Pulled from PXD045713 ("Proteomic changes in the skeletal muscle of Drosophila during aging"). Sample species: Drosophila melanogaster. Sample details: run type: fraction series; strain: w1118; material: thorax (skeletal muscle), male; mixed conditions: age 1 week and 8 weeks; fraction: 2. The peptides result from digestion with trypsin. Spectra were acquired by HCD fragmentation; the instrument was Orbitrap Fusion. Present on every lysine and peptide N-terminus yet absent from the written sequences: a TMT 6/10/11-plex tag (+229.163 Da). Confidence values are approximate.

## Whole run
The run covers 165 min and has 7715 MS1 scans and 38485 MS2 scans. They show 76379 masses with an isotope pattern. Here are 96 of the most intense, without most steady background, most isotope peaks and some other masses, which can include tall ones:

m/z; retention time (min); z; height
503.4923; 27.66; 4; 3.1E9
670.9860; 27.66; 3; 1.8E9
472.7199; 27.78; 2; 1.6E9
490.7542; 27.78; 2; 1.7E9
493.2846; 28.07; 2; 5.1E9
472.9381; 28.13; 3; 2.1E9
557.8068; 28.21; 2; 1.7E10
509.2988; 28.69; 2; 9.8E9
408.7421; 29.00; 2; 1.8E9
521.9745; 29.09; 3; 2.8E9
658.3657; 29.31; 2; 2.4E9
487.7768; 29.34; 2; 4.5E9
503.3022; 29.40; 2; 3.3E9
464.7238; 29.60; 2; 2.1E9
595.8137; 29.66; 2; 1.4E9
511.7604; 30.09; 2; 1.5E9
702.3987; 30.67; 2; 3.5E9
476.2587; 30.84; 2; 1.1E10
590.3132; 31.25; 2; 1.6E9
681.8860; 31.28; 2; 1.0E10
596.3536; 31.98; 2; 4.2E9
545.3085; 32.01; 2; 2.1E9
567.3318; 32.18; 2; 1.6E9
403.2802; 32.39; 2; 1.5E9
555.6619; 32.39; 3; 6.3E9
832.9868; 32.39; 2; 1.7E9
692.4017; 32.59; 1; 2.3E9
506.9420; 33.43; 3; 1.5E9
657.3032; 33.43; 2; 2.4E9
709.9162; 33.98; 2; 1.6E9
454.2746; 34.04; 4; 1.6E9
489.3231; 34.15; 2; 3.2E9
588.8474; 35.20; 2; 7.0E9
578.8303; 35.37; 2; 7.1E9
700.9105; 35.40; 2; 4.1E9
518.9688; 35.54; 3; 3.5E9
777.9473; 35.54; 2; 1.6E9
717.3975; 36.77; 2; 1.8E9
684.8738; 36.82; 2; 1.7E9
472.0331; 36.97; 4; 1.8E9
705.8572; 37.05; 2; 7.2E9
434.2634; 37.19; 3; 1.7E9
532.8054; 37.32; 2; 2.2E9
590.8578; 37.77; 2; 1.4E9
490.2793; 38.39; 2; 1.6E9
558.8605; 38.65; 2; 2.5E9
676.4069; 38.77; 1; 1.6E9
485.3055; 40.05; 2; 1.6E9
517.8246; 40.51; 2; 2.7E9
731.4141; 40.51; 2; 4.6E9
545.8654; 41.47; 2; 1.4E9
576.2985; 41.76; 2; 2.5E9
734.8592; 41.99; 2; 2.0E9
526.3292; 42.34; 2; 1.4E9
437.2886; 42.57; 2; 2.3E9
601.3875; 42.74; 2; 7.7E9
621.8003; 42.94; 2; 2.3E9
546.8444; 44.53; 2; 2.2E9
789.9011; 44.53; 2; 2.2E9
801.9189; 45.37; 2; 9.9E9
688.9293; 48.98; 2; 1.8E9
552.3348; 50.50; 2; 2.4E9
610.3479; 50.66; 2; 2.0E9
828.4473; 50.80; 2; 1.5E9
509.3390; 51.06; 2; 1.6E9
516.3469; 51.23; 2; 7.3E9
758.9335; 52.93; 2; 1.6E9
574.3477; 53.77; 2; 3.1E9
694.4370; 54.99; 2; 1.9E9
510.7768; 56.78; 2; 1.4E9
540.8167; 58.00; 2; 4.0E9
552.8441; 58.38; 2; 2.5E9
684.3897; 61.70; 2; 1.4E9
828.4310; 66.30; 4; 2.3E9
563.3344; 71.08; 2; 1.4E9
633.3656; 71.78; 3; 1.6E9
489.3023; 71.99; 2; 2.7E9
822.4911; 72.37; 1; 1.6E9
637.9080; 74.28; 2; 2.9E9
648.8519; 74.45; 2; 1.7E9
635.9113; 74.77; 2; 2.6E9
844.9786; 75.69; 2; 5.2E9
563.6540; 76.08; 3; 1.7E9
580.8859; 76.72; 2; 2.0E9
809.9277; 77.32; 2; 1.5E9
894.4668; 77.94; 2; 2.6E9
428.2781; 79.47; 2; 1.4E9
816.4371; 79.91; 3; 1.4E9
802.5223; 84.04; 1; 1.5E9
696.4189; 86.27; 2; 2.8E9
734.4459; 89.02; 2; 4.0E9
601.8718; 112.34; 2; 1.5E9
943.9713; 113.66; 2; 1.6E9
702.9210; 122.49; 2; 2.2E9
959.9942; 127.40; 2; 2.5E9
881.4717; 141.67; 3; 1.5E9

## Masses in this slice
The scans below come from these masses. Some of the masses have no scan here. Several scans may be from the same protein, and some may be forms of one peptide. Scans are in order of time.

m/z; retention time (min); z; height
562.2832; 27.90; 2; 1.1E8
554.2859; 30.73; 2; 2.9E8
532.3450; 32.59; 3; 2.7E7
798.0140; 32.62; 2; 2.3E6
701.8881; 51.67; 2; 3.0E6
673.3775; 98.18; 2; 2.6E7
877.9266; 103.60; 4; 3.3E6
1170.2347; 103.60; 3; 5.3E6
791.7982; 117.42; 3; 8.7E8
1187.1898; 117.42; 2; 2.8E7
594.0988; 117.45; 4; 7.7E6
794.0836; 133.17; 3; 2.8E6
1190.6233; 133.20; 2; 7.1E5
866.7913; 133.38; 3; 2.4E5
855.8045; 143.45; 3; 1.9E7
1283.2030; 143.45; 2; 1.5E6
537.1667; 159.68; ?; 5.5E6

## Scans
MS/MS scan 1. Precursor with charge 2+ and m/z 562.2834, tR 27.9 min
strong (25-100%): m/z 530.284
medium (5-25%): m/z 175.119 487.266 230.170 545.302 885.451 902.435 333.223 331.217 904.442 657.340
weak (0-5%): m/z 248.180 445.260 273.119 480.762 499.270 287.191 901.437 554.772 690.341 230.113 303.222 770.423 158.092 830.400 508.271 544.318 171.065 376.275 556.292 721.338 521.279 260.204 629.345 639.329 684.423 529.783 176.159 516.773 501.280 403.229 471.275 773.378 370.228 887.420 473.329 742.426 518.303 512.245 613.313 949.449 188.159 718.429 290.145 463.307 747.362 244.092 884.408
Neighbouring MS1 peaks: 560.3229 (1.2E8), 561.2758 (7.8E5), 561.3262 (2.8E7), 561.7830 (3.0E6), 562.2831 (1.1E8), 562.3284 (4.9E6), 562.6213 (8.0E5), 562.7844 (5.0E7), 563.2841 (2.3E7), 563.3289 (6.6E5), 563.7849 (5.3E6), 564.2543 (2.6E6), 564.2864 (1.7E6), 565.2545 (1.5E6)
Top candidate: GM[+15.9949]EGTIDR (highly likely)
Ions assigned: [(158.09, "y1-NH3+"), (175.12, "y1+"), (230.17, "tag ion"), (273.12, "y2-NH3+"), (287.19, "b1+"), (290.15, "y2+"), (370.23, "b2-CH4SO+"), (403.23, "y3+"), (499.27, "b3-CH4SO+"), (530.28, "p-CH4SO++"), (556.29, "b4-CH4SO+"), (657.34, "b5-CH4SO+"), (690.34, "y6+"), (721.34, "b5+"), (770.42, "b6-CH4SO+"), (773.38, "y7-CH4SO+"), (885.45, "b7-CH4SO+"), (949.45, "b7+")]

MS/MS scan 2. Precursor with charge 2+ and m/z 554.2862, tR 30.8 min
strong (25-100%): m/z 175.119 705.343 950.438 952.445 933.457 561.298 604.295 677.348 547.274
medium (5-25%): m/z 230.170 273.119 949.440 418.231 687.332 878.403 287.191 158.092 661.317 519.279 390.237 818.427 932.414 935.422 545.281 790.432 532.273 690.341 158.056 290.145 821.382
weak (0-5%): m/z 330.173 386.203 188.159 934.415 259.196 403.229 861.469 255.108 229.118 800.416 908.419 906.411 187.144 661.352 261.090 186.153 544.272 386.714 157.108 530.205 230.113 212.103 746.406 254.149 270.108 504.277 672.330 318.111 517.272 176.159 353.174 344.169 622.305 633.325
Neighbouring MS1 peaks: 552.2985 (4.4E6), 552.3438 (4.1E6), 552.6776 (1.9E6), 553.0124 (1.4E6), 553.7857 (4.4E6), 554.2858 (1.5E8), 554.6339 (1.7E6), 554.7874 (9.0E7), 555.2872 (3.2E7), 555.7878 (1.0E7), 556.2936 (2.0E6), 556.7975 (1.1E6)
Relative to scan 1, the neutral mass is about 15.99 Da lighter. The peaks in common include that scan's b1+, y1+, y2+, y3+ and y6+. Shifted by that mass: scan 1's b5+ to 705.34, b7+ to 933.46.
Top candidate: GMEGTIDR (almost certain)
Ions assigned: [(157.11, "y1-H2O+"), (158.09, "y1-NH3+"), (175.12, "y1+"), (229.12, "ID internal"), (230.17, "tag ion"), (259.20, "a1+"), (261.09, "ME internal"), (273.12, "y2-NH3+"), (287.19, "b1+"), (290.15, "y2+"), (318.11, "MEG internal"), (386.20, "y3-NH3+"), (390.24, "a2+"), (403.23, "y3+"), (418.23, "b2+"), (504.28, "y4+"), (519.28, "a3+"), (544.27, "y5-NH3+"), (545.28, "p-H2O++"), (547.27, "b3+"), (561.30, "y5+"), (604.30, "b4+"), (672.33, "y6-H2O+"), (677.35, "a5+"), (687.33, "b5-H2O+"), (690.34, "y6+"), (705.34, "b5+"), (790.43, "a6+"), (800.42, "b6-H2O+"), (818.43, "b6+"), (821.38, "y7+"), (933.46, "b7+")]

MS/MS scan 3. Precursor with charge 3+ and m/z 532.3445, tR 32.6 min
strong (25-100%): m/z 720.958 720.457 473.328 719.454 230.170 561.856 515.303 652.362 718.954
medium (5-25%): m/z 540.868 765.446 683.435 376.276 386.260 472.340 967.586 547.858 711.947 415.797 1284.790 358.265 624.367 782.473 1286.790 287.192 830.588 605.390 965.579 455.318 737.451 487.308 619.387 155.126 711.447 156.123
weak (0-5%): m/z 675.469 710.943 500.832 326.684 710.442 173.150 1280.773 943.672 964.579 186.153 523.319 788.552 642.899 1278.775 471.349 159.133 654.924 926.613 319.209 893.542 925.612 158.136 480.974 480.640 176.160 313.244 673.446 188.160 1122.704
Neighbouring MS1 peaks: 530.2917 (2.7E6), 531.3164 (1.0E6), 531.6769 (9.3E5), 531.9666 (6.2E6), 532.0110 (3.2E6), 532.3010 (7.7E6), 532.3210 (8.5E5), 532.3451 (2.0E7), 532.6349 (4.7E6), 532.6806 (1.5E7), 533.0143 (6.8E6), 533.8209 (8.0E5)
Top candidate: GVEHLKPK (almost certain)
Ions assigned: [(230.17, "tag ion"), (287.19, "b1+"), (326.68, "b4++"), (358.27, "a2+"), (376.28, "y1+"), (386.26, "b2+"), (415.80, "y3++"), (455.32, "y2-H2O+"), (472.34, "y4++"), (473.33, "y2+"), (487.31, "a3+"), (515.30, "b3+"), (540.87, "y5++"), (561.86, "b6++"), (605.39, "y6++"), (624.37, "a4+"), (652.36, "b4+"), (654.92, "y7++"), (737.45, "a5+"), (765.45, "b5+"), (830.59, "y3+"), (943.67, "y4+"), (1122.70, "b6+")]

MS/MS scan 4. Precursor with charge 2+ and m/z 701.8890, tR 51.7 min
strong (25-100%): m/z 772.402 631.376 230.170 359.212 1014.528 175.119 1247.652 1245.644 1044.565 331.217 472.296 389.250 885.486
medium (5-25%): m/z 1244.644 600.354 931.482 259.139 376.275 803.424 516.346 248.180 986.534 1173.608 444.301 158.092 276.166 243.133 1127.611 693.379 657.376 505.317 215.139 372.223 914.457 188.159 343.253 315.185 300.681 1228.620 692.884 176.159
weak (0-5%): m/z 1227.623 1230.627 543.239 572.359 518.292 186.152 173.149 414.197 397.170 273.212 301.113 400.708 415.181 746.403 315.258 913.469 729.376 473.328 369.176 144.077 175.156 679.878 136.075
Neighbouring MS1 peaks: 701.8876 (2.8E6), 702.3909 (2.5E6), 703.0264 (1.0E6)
Top candidate: EIQGDLEITR (almost certain)
Ions assigned: [(158.09, "y1-NH3+"), (175.12, "y1+"), (215.14, "IT internal"), (230.17, "tag ion"), (243.13, "LE internal"), (259.14, "y2-NH3+"), (276.17, "y2+"), (301.11, "QGD internal"), (331.22, "a1+"), (359.21, "b1+"), (372.22, "y3-NH3+"), (389.25, "y3+"), (414.20, "IQGD internal"), (415.18, "GDLE internal"), (444.30, "a2+"), (472.30, "b2+"), (518.29, "y4+"), (572.36, "a3+"), (600.35, "b3+"), (631.38, "y5+"), (657.38, "b4+"), (692.88, "p-H2O++"), (693.38, "p-NH3++"), (729.38, "y6-NH3+"), (746.40, "y6+"), (772.40, "b5+"), (803.42, "y7+"), (885.49, "b6+"), (913.47, "y8-H2O+"), (914.46, "y8-NH3+"), (931.48, "y8+"), (986.53, "a7+"), (1014.53, "b7+"), (1044.57, "y9+"), (1127.61, "b8+")]

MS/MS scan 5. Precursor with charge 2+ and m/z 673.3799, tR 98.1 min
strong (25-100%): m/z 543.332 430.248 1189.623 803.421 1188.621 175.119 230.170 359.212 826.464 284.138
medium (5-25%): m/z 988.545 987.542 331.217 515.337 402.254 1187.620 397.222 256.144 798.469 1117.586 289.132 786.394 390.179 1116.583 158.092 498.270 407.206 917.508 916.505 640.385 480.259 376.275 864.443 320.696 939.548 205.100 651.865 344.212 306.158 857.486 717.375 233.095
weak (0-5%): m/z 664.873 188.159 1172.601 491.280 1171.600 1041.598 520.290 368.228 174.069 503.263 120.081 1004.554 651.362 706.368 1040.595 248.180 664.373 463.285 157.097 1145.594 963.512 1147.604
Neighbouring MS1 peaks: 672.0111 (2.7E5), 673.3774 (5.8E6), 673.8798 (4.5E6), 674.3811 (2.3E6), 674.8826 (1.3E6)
Top candidate: EAIPWITMR (almost certain)
Ions assigned: [(158.09, "y1-NH3+"), (175.12, "y1+"), (205.10, "TM-CO internal"), (230.17, "tag ion"), (233.10, "TM internal"), (256.14, "PW-CO internal"), (284.14, "PW internal"), (289.13, "y2-NH3+"), (306.16, "y2+"), (331.22, "a1+"), (359.21, "b1+"), (390.18, "y3-NH3+"), (397.22, "IPW internal"), (402.25, "a2+"), (407.21, "y3+"), (430.25, "b2+"), (498.27, "PWIT internal"), (503.26, "y4-NH3+"), (515.34, "a3+"), (520.29, "y4+"), (543.33, "b3+"), (640.39, "b4+"), (664.37, "p-H2O++"), (664.87, "p-H2O++ iso1"), (706.37, "y5+"), (786.39, "y6-NH3+"), (798.47, "a5+"), (803.42, "y6+"), (826.46, "b5+"), (916.51, "y7+"), (917.51, "y7+ iso1"), (939.55, "b6+"), (987.54, "y8+"), (988.55, "y8+ iso1"), (1040.60, "b7+"), (1041.60, "b7+ iso1")]

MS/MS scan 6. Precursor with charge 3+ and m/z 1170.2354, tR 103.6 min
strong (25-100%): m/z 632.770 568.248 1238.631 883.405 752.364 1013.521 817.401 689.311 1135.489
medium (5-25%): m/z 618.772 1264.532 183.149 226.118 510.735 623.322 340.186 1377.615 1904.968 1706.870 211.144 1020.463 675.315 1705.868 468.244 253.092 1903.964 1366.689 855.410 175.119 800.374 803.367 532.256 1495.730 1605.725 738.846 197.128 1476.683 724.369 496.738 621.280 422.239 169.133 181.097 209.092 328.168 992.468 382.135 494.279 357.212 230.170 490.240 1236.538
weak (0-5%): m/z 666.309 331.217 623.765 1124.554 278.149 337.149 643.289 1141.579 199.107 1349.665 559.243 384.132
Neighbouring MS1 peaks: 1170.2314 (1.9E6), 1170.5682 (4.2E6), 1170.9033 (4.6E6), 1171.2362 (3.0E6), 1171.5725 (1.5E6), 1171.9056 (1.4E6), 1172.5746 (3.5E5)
Top candidate: TYEEMHDELVEPTPIEQPQPVPVMWER (almost certain)
Ions assigned: [(169.13, "PV-CO internal"), (175.12, "y1+"), (181.10, "PT-H2O internal"), (183.15, "PI-CO internal"), (197.13, "PV internal"), (199.11, "PT internal"), (211.14, "PI internal"), (226.12, "QP internal"), (230.17, "tag ion"), (253.09, "HD internal"), (328.17, "PVM internal"), (331.22, "b1+"), (340.19, "PIE internal"), (382.14, "HDE internal"), (384.13, "MHD internal"), (422.24, "PQPV internal"), (468.24, "PIEQ internal"), (490.24, "y3+"), (494.28, "b2+"), (510.74, "b6++"), (559.24, "b7-H2O++"), (568.25, "b7++"), (621.28, "y4+"), (623.32, "b3+"), (623.77, "b8-H2O++"), (632.77, "b8++"), (643.29, "PVMWE internal"), (689.31, "b9++"), (724.37, "a4+"), (738.85, "b10++"), (752.36, "b4+"), (800.37, "y6-NH3+"), (803.37, "b11++"), (817.40, "y6+"), (855.41, "a5+"), (883.41, "b5+"), (992.47, "a6+"), (1013.52, "y8+"), (1020.46, "b6+"), (1124.55, "y9-NH3+"), (1135.49, "b7+"), (1141.58, "y9+"), (1236.54, "a8+"), (1238.63, "y10+"), (1264.53, "b8+"), (1349.67, "y11-NH3+"), (1366.69, "y11+"), (1377.62, "b9+"), (1476.68, "b10+"), (1495.73, "y12+"), (1605.73, "b11+"), (1705.87, "y14+"), (1706.87, "y14+ iso1"), (1903.96, "y16+"), (1904.97, "y16+ iso1")]

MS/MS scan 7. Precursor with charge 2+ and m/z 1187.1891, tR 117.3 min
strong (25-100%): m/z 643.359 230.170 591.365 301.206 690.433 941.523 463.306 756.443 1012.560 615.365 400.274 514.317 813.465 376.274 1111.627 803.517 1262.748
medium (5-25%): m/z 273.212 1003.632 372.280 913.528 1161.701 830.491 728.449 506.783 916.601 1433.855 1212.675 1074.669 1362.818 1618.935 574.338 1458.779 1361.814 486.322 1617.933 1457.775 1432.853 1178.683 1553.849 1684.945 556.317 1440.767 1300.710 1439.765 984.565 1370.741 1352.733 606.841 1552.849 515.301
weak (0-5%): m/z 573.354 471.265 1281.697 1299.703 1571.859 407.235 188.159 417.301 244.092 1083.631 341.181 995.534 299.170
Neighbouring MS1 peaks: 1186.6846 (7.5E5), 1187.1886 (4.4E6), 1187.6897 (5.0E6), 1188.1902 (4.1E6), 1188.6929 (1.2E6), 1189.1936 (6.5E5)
Top candidate: AVNELGQAVTSASLIVQSK (almost certain)
Ions assigned: [(230.17, "tag ion"), (244.09, "NE internal"), (273.21, "a1+"), (299.17, "LGQ internal"), (301.21, "b1+"), (372.28, "a2+"), (376.27, "y1+"), (400.27, "b2+"), (463.31, "y2+"), (486.32, "a3+"), (514.32, "b3+"), (573.35, "y3-H2O+"), (574.34, "y3-NH3+"), (591.37, "y3+"), (615.37, "a4+"), (643.36, "b4+"), (690.43, "y4+"), (728.45, "a5+"), (756.44, "b5+"), (803.52, "y5+"), (813.47, "b6+"), (913.53, "a7+"), (916.60, "y6+"), (941.52, "b7+"), (984.57, "a8+"), (995.53, "b8-NH3+"), (1003.63, "y7+"), (1012.56, "b8+"), (1074.67, "y8+"), (1083.63, "a9+"), (1111.63, "b9+"), (1161.70, "y9+"), (1178.68, "p-NH3++"), (1212.68, "b10+"), (1262.75, "y10+"), (1281.70, "b11-H2O+"), (1299.70, "b11+"), (1300.71, "b11+ iso1"), (1352.73, "b12-H2O+"), (1361.81, "y11+"), (1362.82, "y11+ iso1"), (1370.74, "b12+"), (1432.85, "y12+"), (1433.86, "y12+ iso1"), (1439.77, "b13-H2O+"), (1440.77, "b13-H2O+ iso1"), (1457.78, "b13+"), (1458.78, "b13+ iso1"), (1552.85, "b14-H2O+"), (1553.85, "b14-H2O+ iso1"), (1617.93, "y14+"), (1618.94, "y14+ iso1")]

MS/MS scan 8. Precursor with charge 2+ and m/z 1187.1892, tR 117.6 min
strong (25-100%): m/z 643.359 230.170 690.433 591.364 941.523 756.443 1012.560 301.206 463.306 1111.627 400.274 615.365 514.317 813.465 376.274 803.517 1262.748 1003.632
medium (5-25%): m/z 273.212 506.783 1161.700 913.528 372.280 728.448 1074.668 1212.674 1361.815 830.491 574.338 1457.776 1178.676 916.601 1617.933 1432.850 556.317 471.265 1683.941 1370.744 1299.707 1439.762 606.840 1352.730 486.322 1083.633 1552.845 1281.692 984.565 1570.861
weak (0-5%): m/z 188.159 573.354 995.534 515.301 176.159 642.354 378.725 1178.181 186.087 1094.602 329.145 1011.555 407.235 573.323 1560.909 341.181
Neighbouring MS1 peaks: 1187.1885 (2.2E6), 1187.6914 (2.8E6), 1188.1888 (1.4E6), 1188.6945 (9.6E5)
The same precursor as scan 7 and at about the same time. The peaks in common include that scan's y6+, y7+, y8+, y9+, y10+, y11+, y12+ and y14+.
Top candidate: AVNELGQAVTSASLIVQSK (almost certain)
Ions assigned: [(186.09, "GQ internal"), (230.17, "tag ion"), (273.21, "a1+"), (301.21, "b1+"), (372.28, "a2+"), (376.27, "y1+"), (400.27, "b2+"), (463.31, "y2+"), (486.32, "a3+"), (514.32, "b3+"), (573.35, "y3-H2O+"), (574.34, "y3-NH3+"), (591.36, "y3+"), (615.37, "a4+"), (643.36, "b4+"), (690.43, "y4+"), (728.45, "a5+"), (756.44, "b5+"), (803.52, "y5+"), (813.47, "b6+"), (913.53, "a7+"), (916.60, "y6+"), (941.52, "b7+"), (984.57, "a8+"), (995.53, "b8-NH3+"), (1003.63, "y7+"), (1012.56, "b8+"), (1074.67, "y8+"), (1083.63, "a9+"), (1094.60, "b9-NH3+"), (1111.63, "b9+"), (1161.70, "y9+"), (1178.18, "p-H2O++"), (1178.68, "p-NH3++"), (1212.67, "b10+"), (1262.75, "y10+"), (1281.69, "b11-H2O+"), (1299.71, "b11+"), (1352.73, "b12-H2O+"), (1361.82, "y11+"), (1370.74, "b12+"), (1432.85, "y12+"), (1439.76, "b13-H2O+"), (1457.78, "b13+"), (1552.85, "b14-H2O+"), (1560.91, "y13+"), (1570.86, "b14+"), (1617.93, "y14+"), (1683.94, "b15+")]

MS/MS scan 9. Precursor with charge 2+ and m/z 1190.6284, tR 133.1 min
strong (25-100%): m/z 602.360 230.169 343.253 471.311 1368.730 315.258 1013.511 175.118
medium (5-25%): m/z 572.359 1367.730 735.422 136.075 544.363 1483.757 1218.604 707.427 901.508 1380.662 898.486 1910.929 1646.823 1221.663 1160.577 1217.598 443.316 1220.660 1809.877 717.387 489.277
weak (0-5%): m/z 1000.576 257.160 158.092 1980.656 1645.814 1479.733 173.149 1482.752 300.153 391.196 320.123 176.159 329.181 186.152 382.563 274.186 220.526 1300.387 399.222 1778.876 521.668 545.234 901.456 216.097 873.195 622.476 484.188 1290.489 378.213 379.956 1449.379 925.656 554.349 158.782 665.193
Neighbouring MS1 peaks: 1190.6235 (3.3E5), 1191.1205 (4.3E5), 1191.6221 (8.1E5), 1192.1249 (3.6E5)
Top candidate: IQTYYDFGYVALDISQVR (highly likely)
Ions assigned: [(136.08, "immonium Y"), (158.09, "y1-NH3+"), (175.12, "y1+"), (216.10, "SQ internal"), (230.17, "tag ion"), (257.16, "y2-NH3+"), (274.19, "y2+"), (300.15, "ALD internal"), (315.26, "a1+"), (320.12, "DFG internal"), (329.18, "ISQ internal"), (343.25, "b1+"), (391.20, "GYVA internal"), (399.22, "VALD internal"), (443.32, "a2+"), (471.31, "b2+"), (489.28, "y4+"), (544.36, "a3+"), (554.35, "b3-H2O+"), (572.36, "b3+"), (602.36, "y5+"), (707.43, "a4+"), (717.39, "y6+"), (735.42, "b4+"), (898.49, "b5+"), (901.51, "y8+"), (1000.58, "y9+"), (1013.51, "b6+"), (1160.58, "b7+"), (1217.60, "b8+"), (1218.60, "b8+ iso1"), (1220.66, "y11+"), (1221.66, "y11+ iso1"), (1367.73, "y12+"), (1368.73, "y12+ iso1"), (1380.66, "b9+"), (1479.73, "b10+"), (1482.75, "y13+"), (1645.81, "y14+"), (1646.82, "b12-NH3+"), (1778.88, "b13+")]

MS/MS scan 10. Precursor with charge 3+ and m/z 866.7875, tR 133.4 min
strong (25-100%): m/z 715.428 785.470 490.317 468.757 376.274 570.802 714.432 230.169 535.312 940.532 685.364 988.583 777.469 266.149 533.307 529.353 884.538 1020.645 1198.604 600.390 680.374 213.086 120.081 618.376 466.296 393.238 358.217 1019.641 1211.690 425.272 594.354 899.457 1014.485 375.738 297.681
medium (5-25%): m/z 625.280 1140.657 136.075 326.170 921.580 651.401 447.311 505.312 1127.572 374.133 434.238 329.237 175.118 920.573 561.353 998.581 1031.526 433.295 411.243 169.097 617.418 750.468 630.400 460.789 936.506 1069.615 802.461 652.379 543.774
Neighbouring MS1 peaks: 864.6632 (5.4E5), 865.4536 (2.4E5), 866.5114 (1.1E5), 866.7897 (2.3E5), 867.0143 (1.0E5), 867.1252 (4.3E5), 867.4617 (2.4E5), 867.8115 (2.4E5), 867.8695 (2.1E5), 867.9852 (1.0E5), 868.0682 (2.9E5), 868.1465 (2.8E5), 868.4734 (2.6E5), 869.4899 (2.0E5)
Top candidate: VHQLNDFGFIALDVDYIYAR (almost certain)
Ions assigned: [(120.08, "immonium F"), (136.08, "immonium Y"), (175.12, "y1+"), (230.17, "tag ion"), (297.68, "b3++"), (329.24, "b1+"), (411.24, "b5++"), (466.30, "b2+"), (468.76, "b6++"), (570.80, "b8++"), (594.35, "b3+"), (685.36, "y5+"), (899.46, "y7+"), (936.51, "b6+"), (1014.49, "y8+"), (1127.57, "y9+"), (1198.60, "y10+")]

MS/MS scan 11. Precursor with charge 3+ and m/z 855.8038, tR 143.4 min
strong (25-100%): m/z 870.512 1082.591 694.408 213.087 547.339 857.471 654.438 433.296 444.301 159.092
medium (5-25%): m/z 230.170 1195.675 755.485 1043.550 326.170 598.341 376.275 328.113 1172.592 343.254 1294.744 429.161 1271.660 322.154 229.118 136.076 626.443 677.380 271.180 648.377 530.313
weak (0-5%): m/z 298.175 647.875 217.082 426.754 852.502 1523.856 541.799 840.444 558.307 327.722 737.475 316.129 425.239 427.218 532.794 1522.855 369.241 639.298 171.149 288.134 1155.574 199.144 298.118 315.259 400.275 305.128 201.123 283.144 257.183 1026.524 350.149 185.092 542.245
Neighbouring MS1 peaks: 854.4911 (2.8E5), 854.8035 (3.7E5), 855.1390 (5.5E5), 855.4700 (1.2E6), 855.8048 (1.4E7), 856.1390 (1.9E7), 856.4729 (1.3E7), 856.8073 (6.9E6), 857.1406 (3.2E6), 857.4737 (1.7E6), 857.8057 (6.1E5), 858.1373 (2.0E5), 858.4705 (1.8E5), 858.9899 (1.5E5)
Top candidate: LTPITDPDLVVEWYFNGK (almost certain)
Ions assigned: [(136.08, "immonium Y"), (159.09, "immonium W"), (171.15, "VV-CO internal"), (185.09, "DP-CO internal"), (199.14, "VV internal"), (201.12, "DL-CO internal"), (213.09, "DP internal"), (217.08, "TD internal"), (229.12, "DL internal"), (230.17, "tag ion"), (288.13, "EW-CO internal"), (298.12, "EW-H2O internal"), (315.26, "a1+"), (316.13, "EW internal"), (322.15, "WY-CO internal"), (326.17, "PDL internal"), (328.11, "DPD internal"), (343.25, "b1+"), (350.15, "WY internal"), (376.28, "y1+"), (425.24, "PDLV internal"), (427.22, "PITD internal"), (429.16, "TDPD internal"), (433.30, "y2+"), (444.30, "b2+"), (530.31, "y3-NH3+"), (547.34, "y3+"), (626.44, "a4+"), (639.30, "PITDPD internal"), (654.44, "b4+"), (677.38, "y4-NH3+"), (694.41, "y4+"), (737.48, "b5-H2O+"), (755.49, "b5+"), (840.44, "y5-NH3+"), (852.50, "b6-H2O+"), (857.47, "y5+"), (870.51, "b6+"), (1026.52, "y6-NH3+"), (1043.55, "y6+"), (1082.59, "b8+"), (1155.57, "y7-NH3+"), (1172.59, "y7+"), (1195.68, "b9+"), (1271.66, "y8+"), (1294.74, "b10+"), (1522.86, "b12+"), (1523.86, "b12+ iso1")]

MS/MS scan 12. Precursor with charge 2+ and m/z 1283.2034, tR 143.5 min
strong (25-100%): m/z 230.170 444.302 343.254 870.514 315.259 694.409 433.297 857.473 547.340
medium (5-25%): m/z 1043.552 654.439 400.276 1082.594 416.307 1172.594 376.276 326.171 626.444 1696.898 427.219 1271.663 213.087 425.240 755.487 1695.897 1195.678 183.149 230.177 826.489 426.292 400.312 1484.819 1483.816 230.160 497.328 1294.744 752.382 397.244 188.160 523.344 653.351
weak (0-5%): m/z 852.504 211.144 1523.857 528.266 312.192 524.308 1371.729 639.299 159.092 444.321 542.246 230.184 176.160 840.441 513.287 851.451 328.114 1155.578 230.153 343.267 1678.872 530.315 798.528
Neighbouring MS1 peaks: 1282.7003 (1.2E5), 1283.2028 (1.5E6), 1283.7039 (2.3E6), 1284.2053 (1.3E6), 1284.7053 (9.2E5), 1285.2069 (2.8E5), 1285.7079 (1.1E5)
Same neutral mass as scan 11, in a different charge state and at about the same time. Shared peaks include scan 11's y1+, y2+, y3+, y4+, y5+, y6+, y7+ and y8+.
Top candidate: LTPITDPDLVVEWYFNGK (almost certain)
Ions assigned: [(159.09, "immonium W"), (183.15, "PI-CO internal"), (211.14, "PI internal"), (213.09, "DP internal"), (230.17, "tag ion"), (312.19, "TPI internal"), (315.26, "a1+"), (326.17, "PDL internal"), (328.11, "DPD internal"), (343.25, "b1+"), (376.28, "y1+"), (416.31, "a2+"), (425.24, "PDLV internal"), (426.29, "b2-H2O+"), (427.22, "PITD internal"), (433.30, "y2+"), (444.30, "b2+"), (523.34, "b3-H2O+"), (524.31, "PDLVV internal"), (530.32, "y3-NH3+"), (547.34, "y3+"), (626.44, "a4+"), (639.30, "PITDPD internal"), (653.35, "PDLVVE internal"), (654.44, "b4+"), (694.41, "y4+"), (755.49, "b5+"), (840.44, "y5-NH3+"), (852.50, "b6-H2O+"), (857.47, "y5+"), (870.51, "b6+"), (1043.55, "y6+"), (1082.59, "b8+"), (1155.58, "y7-NH3+"), (1172.59, "y7+"), (1195.68, "b9+"), (1271.66, "y8+"), (1294.74, "b10+"), (1483.82, "y10+"), (1484.82, "y10+ iso1"), (1678.87, "y12-NH3+"), (1695.90, "y12+"), (1696.90, "y12+ iso1")]

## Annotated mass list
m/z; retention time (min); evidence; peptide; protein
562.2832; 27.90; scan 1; GM[+15.9949]EGTIDR; sls
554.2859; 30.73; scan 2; GMEGTIDR; sls
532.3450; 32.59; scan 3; GVEHLKPK; sls
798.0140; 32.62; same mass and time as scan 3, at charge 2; GVEHLKPK; sls
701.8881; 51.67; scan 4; EIQGDLEITR; sls
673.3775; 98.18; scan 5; EAIPWITMR; sls
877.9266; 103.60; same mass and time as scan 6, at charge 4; TYEEMHDELVEPTPIEQPQPVPVMWER; sls
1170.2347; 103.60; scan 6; TYEEMHDELVEPTPIEQPQPVPVMWER; sls
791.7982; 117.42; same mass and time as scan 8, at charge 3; AVNELGQAVTSASLIVQSK; sls
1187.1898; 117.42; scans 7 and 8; AVNELGQAVTSASLIVQSK; sls
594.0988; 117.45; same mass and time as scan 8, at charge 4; AVNELGQAVTSASLIVQSK; sls
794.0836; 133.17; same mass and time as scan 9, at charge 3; IQTYYDFGYVALDISQVR; sls
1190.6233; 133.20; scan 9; IQTYYDFGYVALDISQVR; sls
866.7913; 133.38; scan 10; VHQLNDFGFIALDVDYIYAR; sls
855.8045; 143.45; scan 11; LTPITDPDLVVEWYFNGK; sls
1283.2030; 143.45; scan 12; LTPITDPDLVVEWYFNGK; sls
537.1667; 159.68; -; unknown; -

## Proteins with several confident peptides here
- Scans 1, 2, 3, 4, 5, 6, 7, 8, 9, 10, 11 and 12: 9 peptides of Titin (sls, Q9I7U4). These scans cover residues 1073-1090, 1767-1785, 3287-3304, 3508-3515, 3725-3744, 4236-4243, 4354-4363, 4961-4969 and 5312-5338 of its 18141 residues.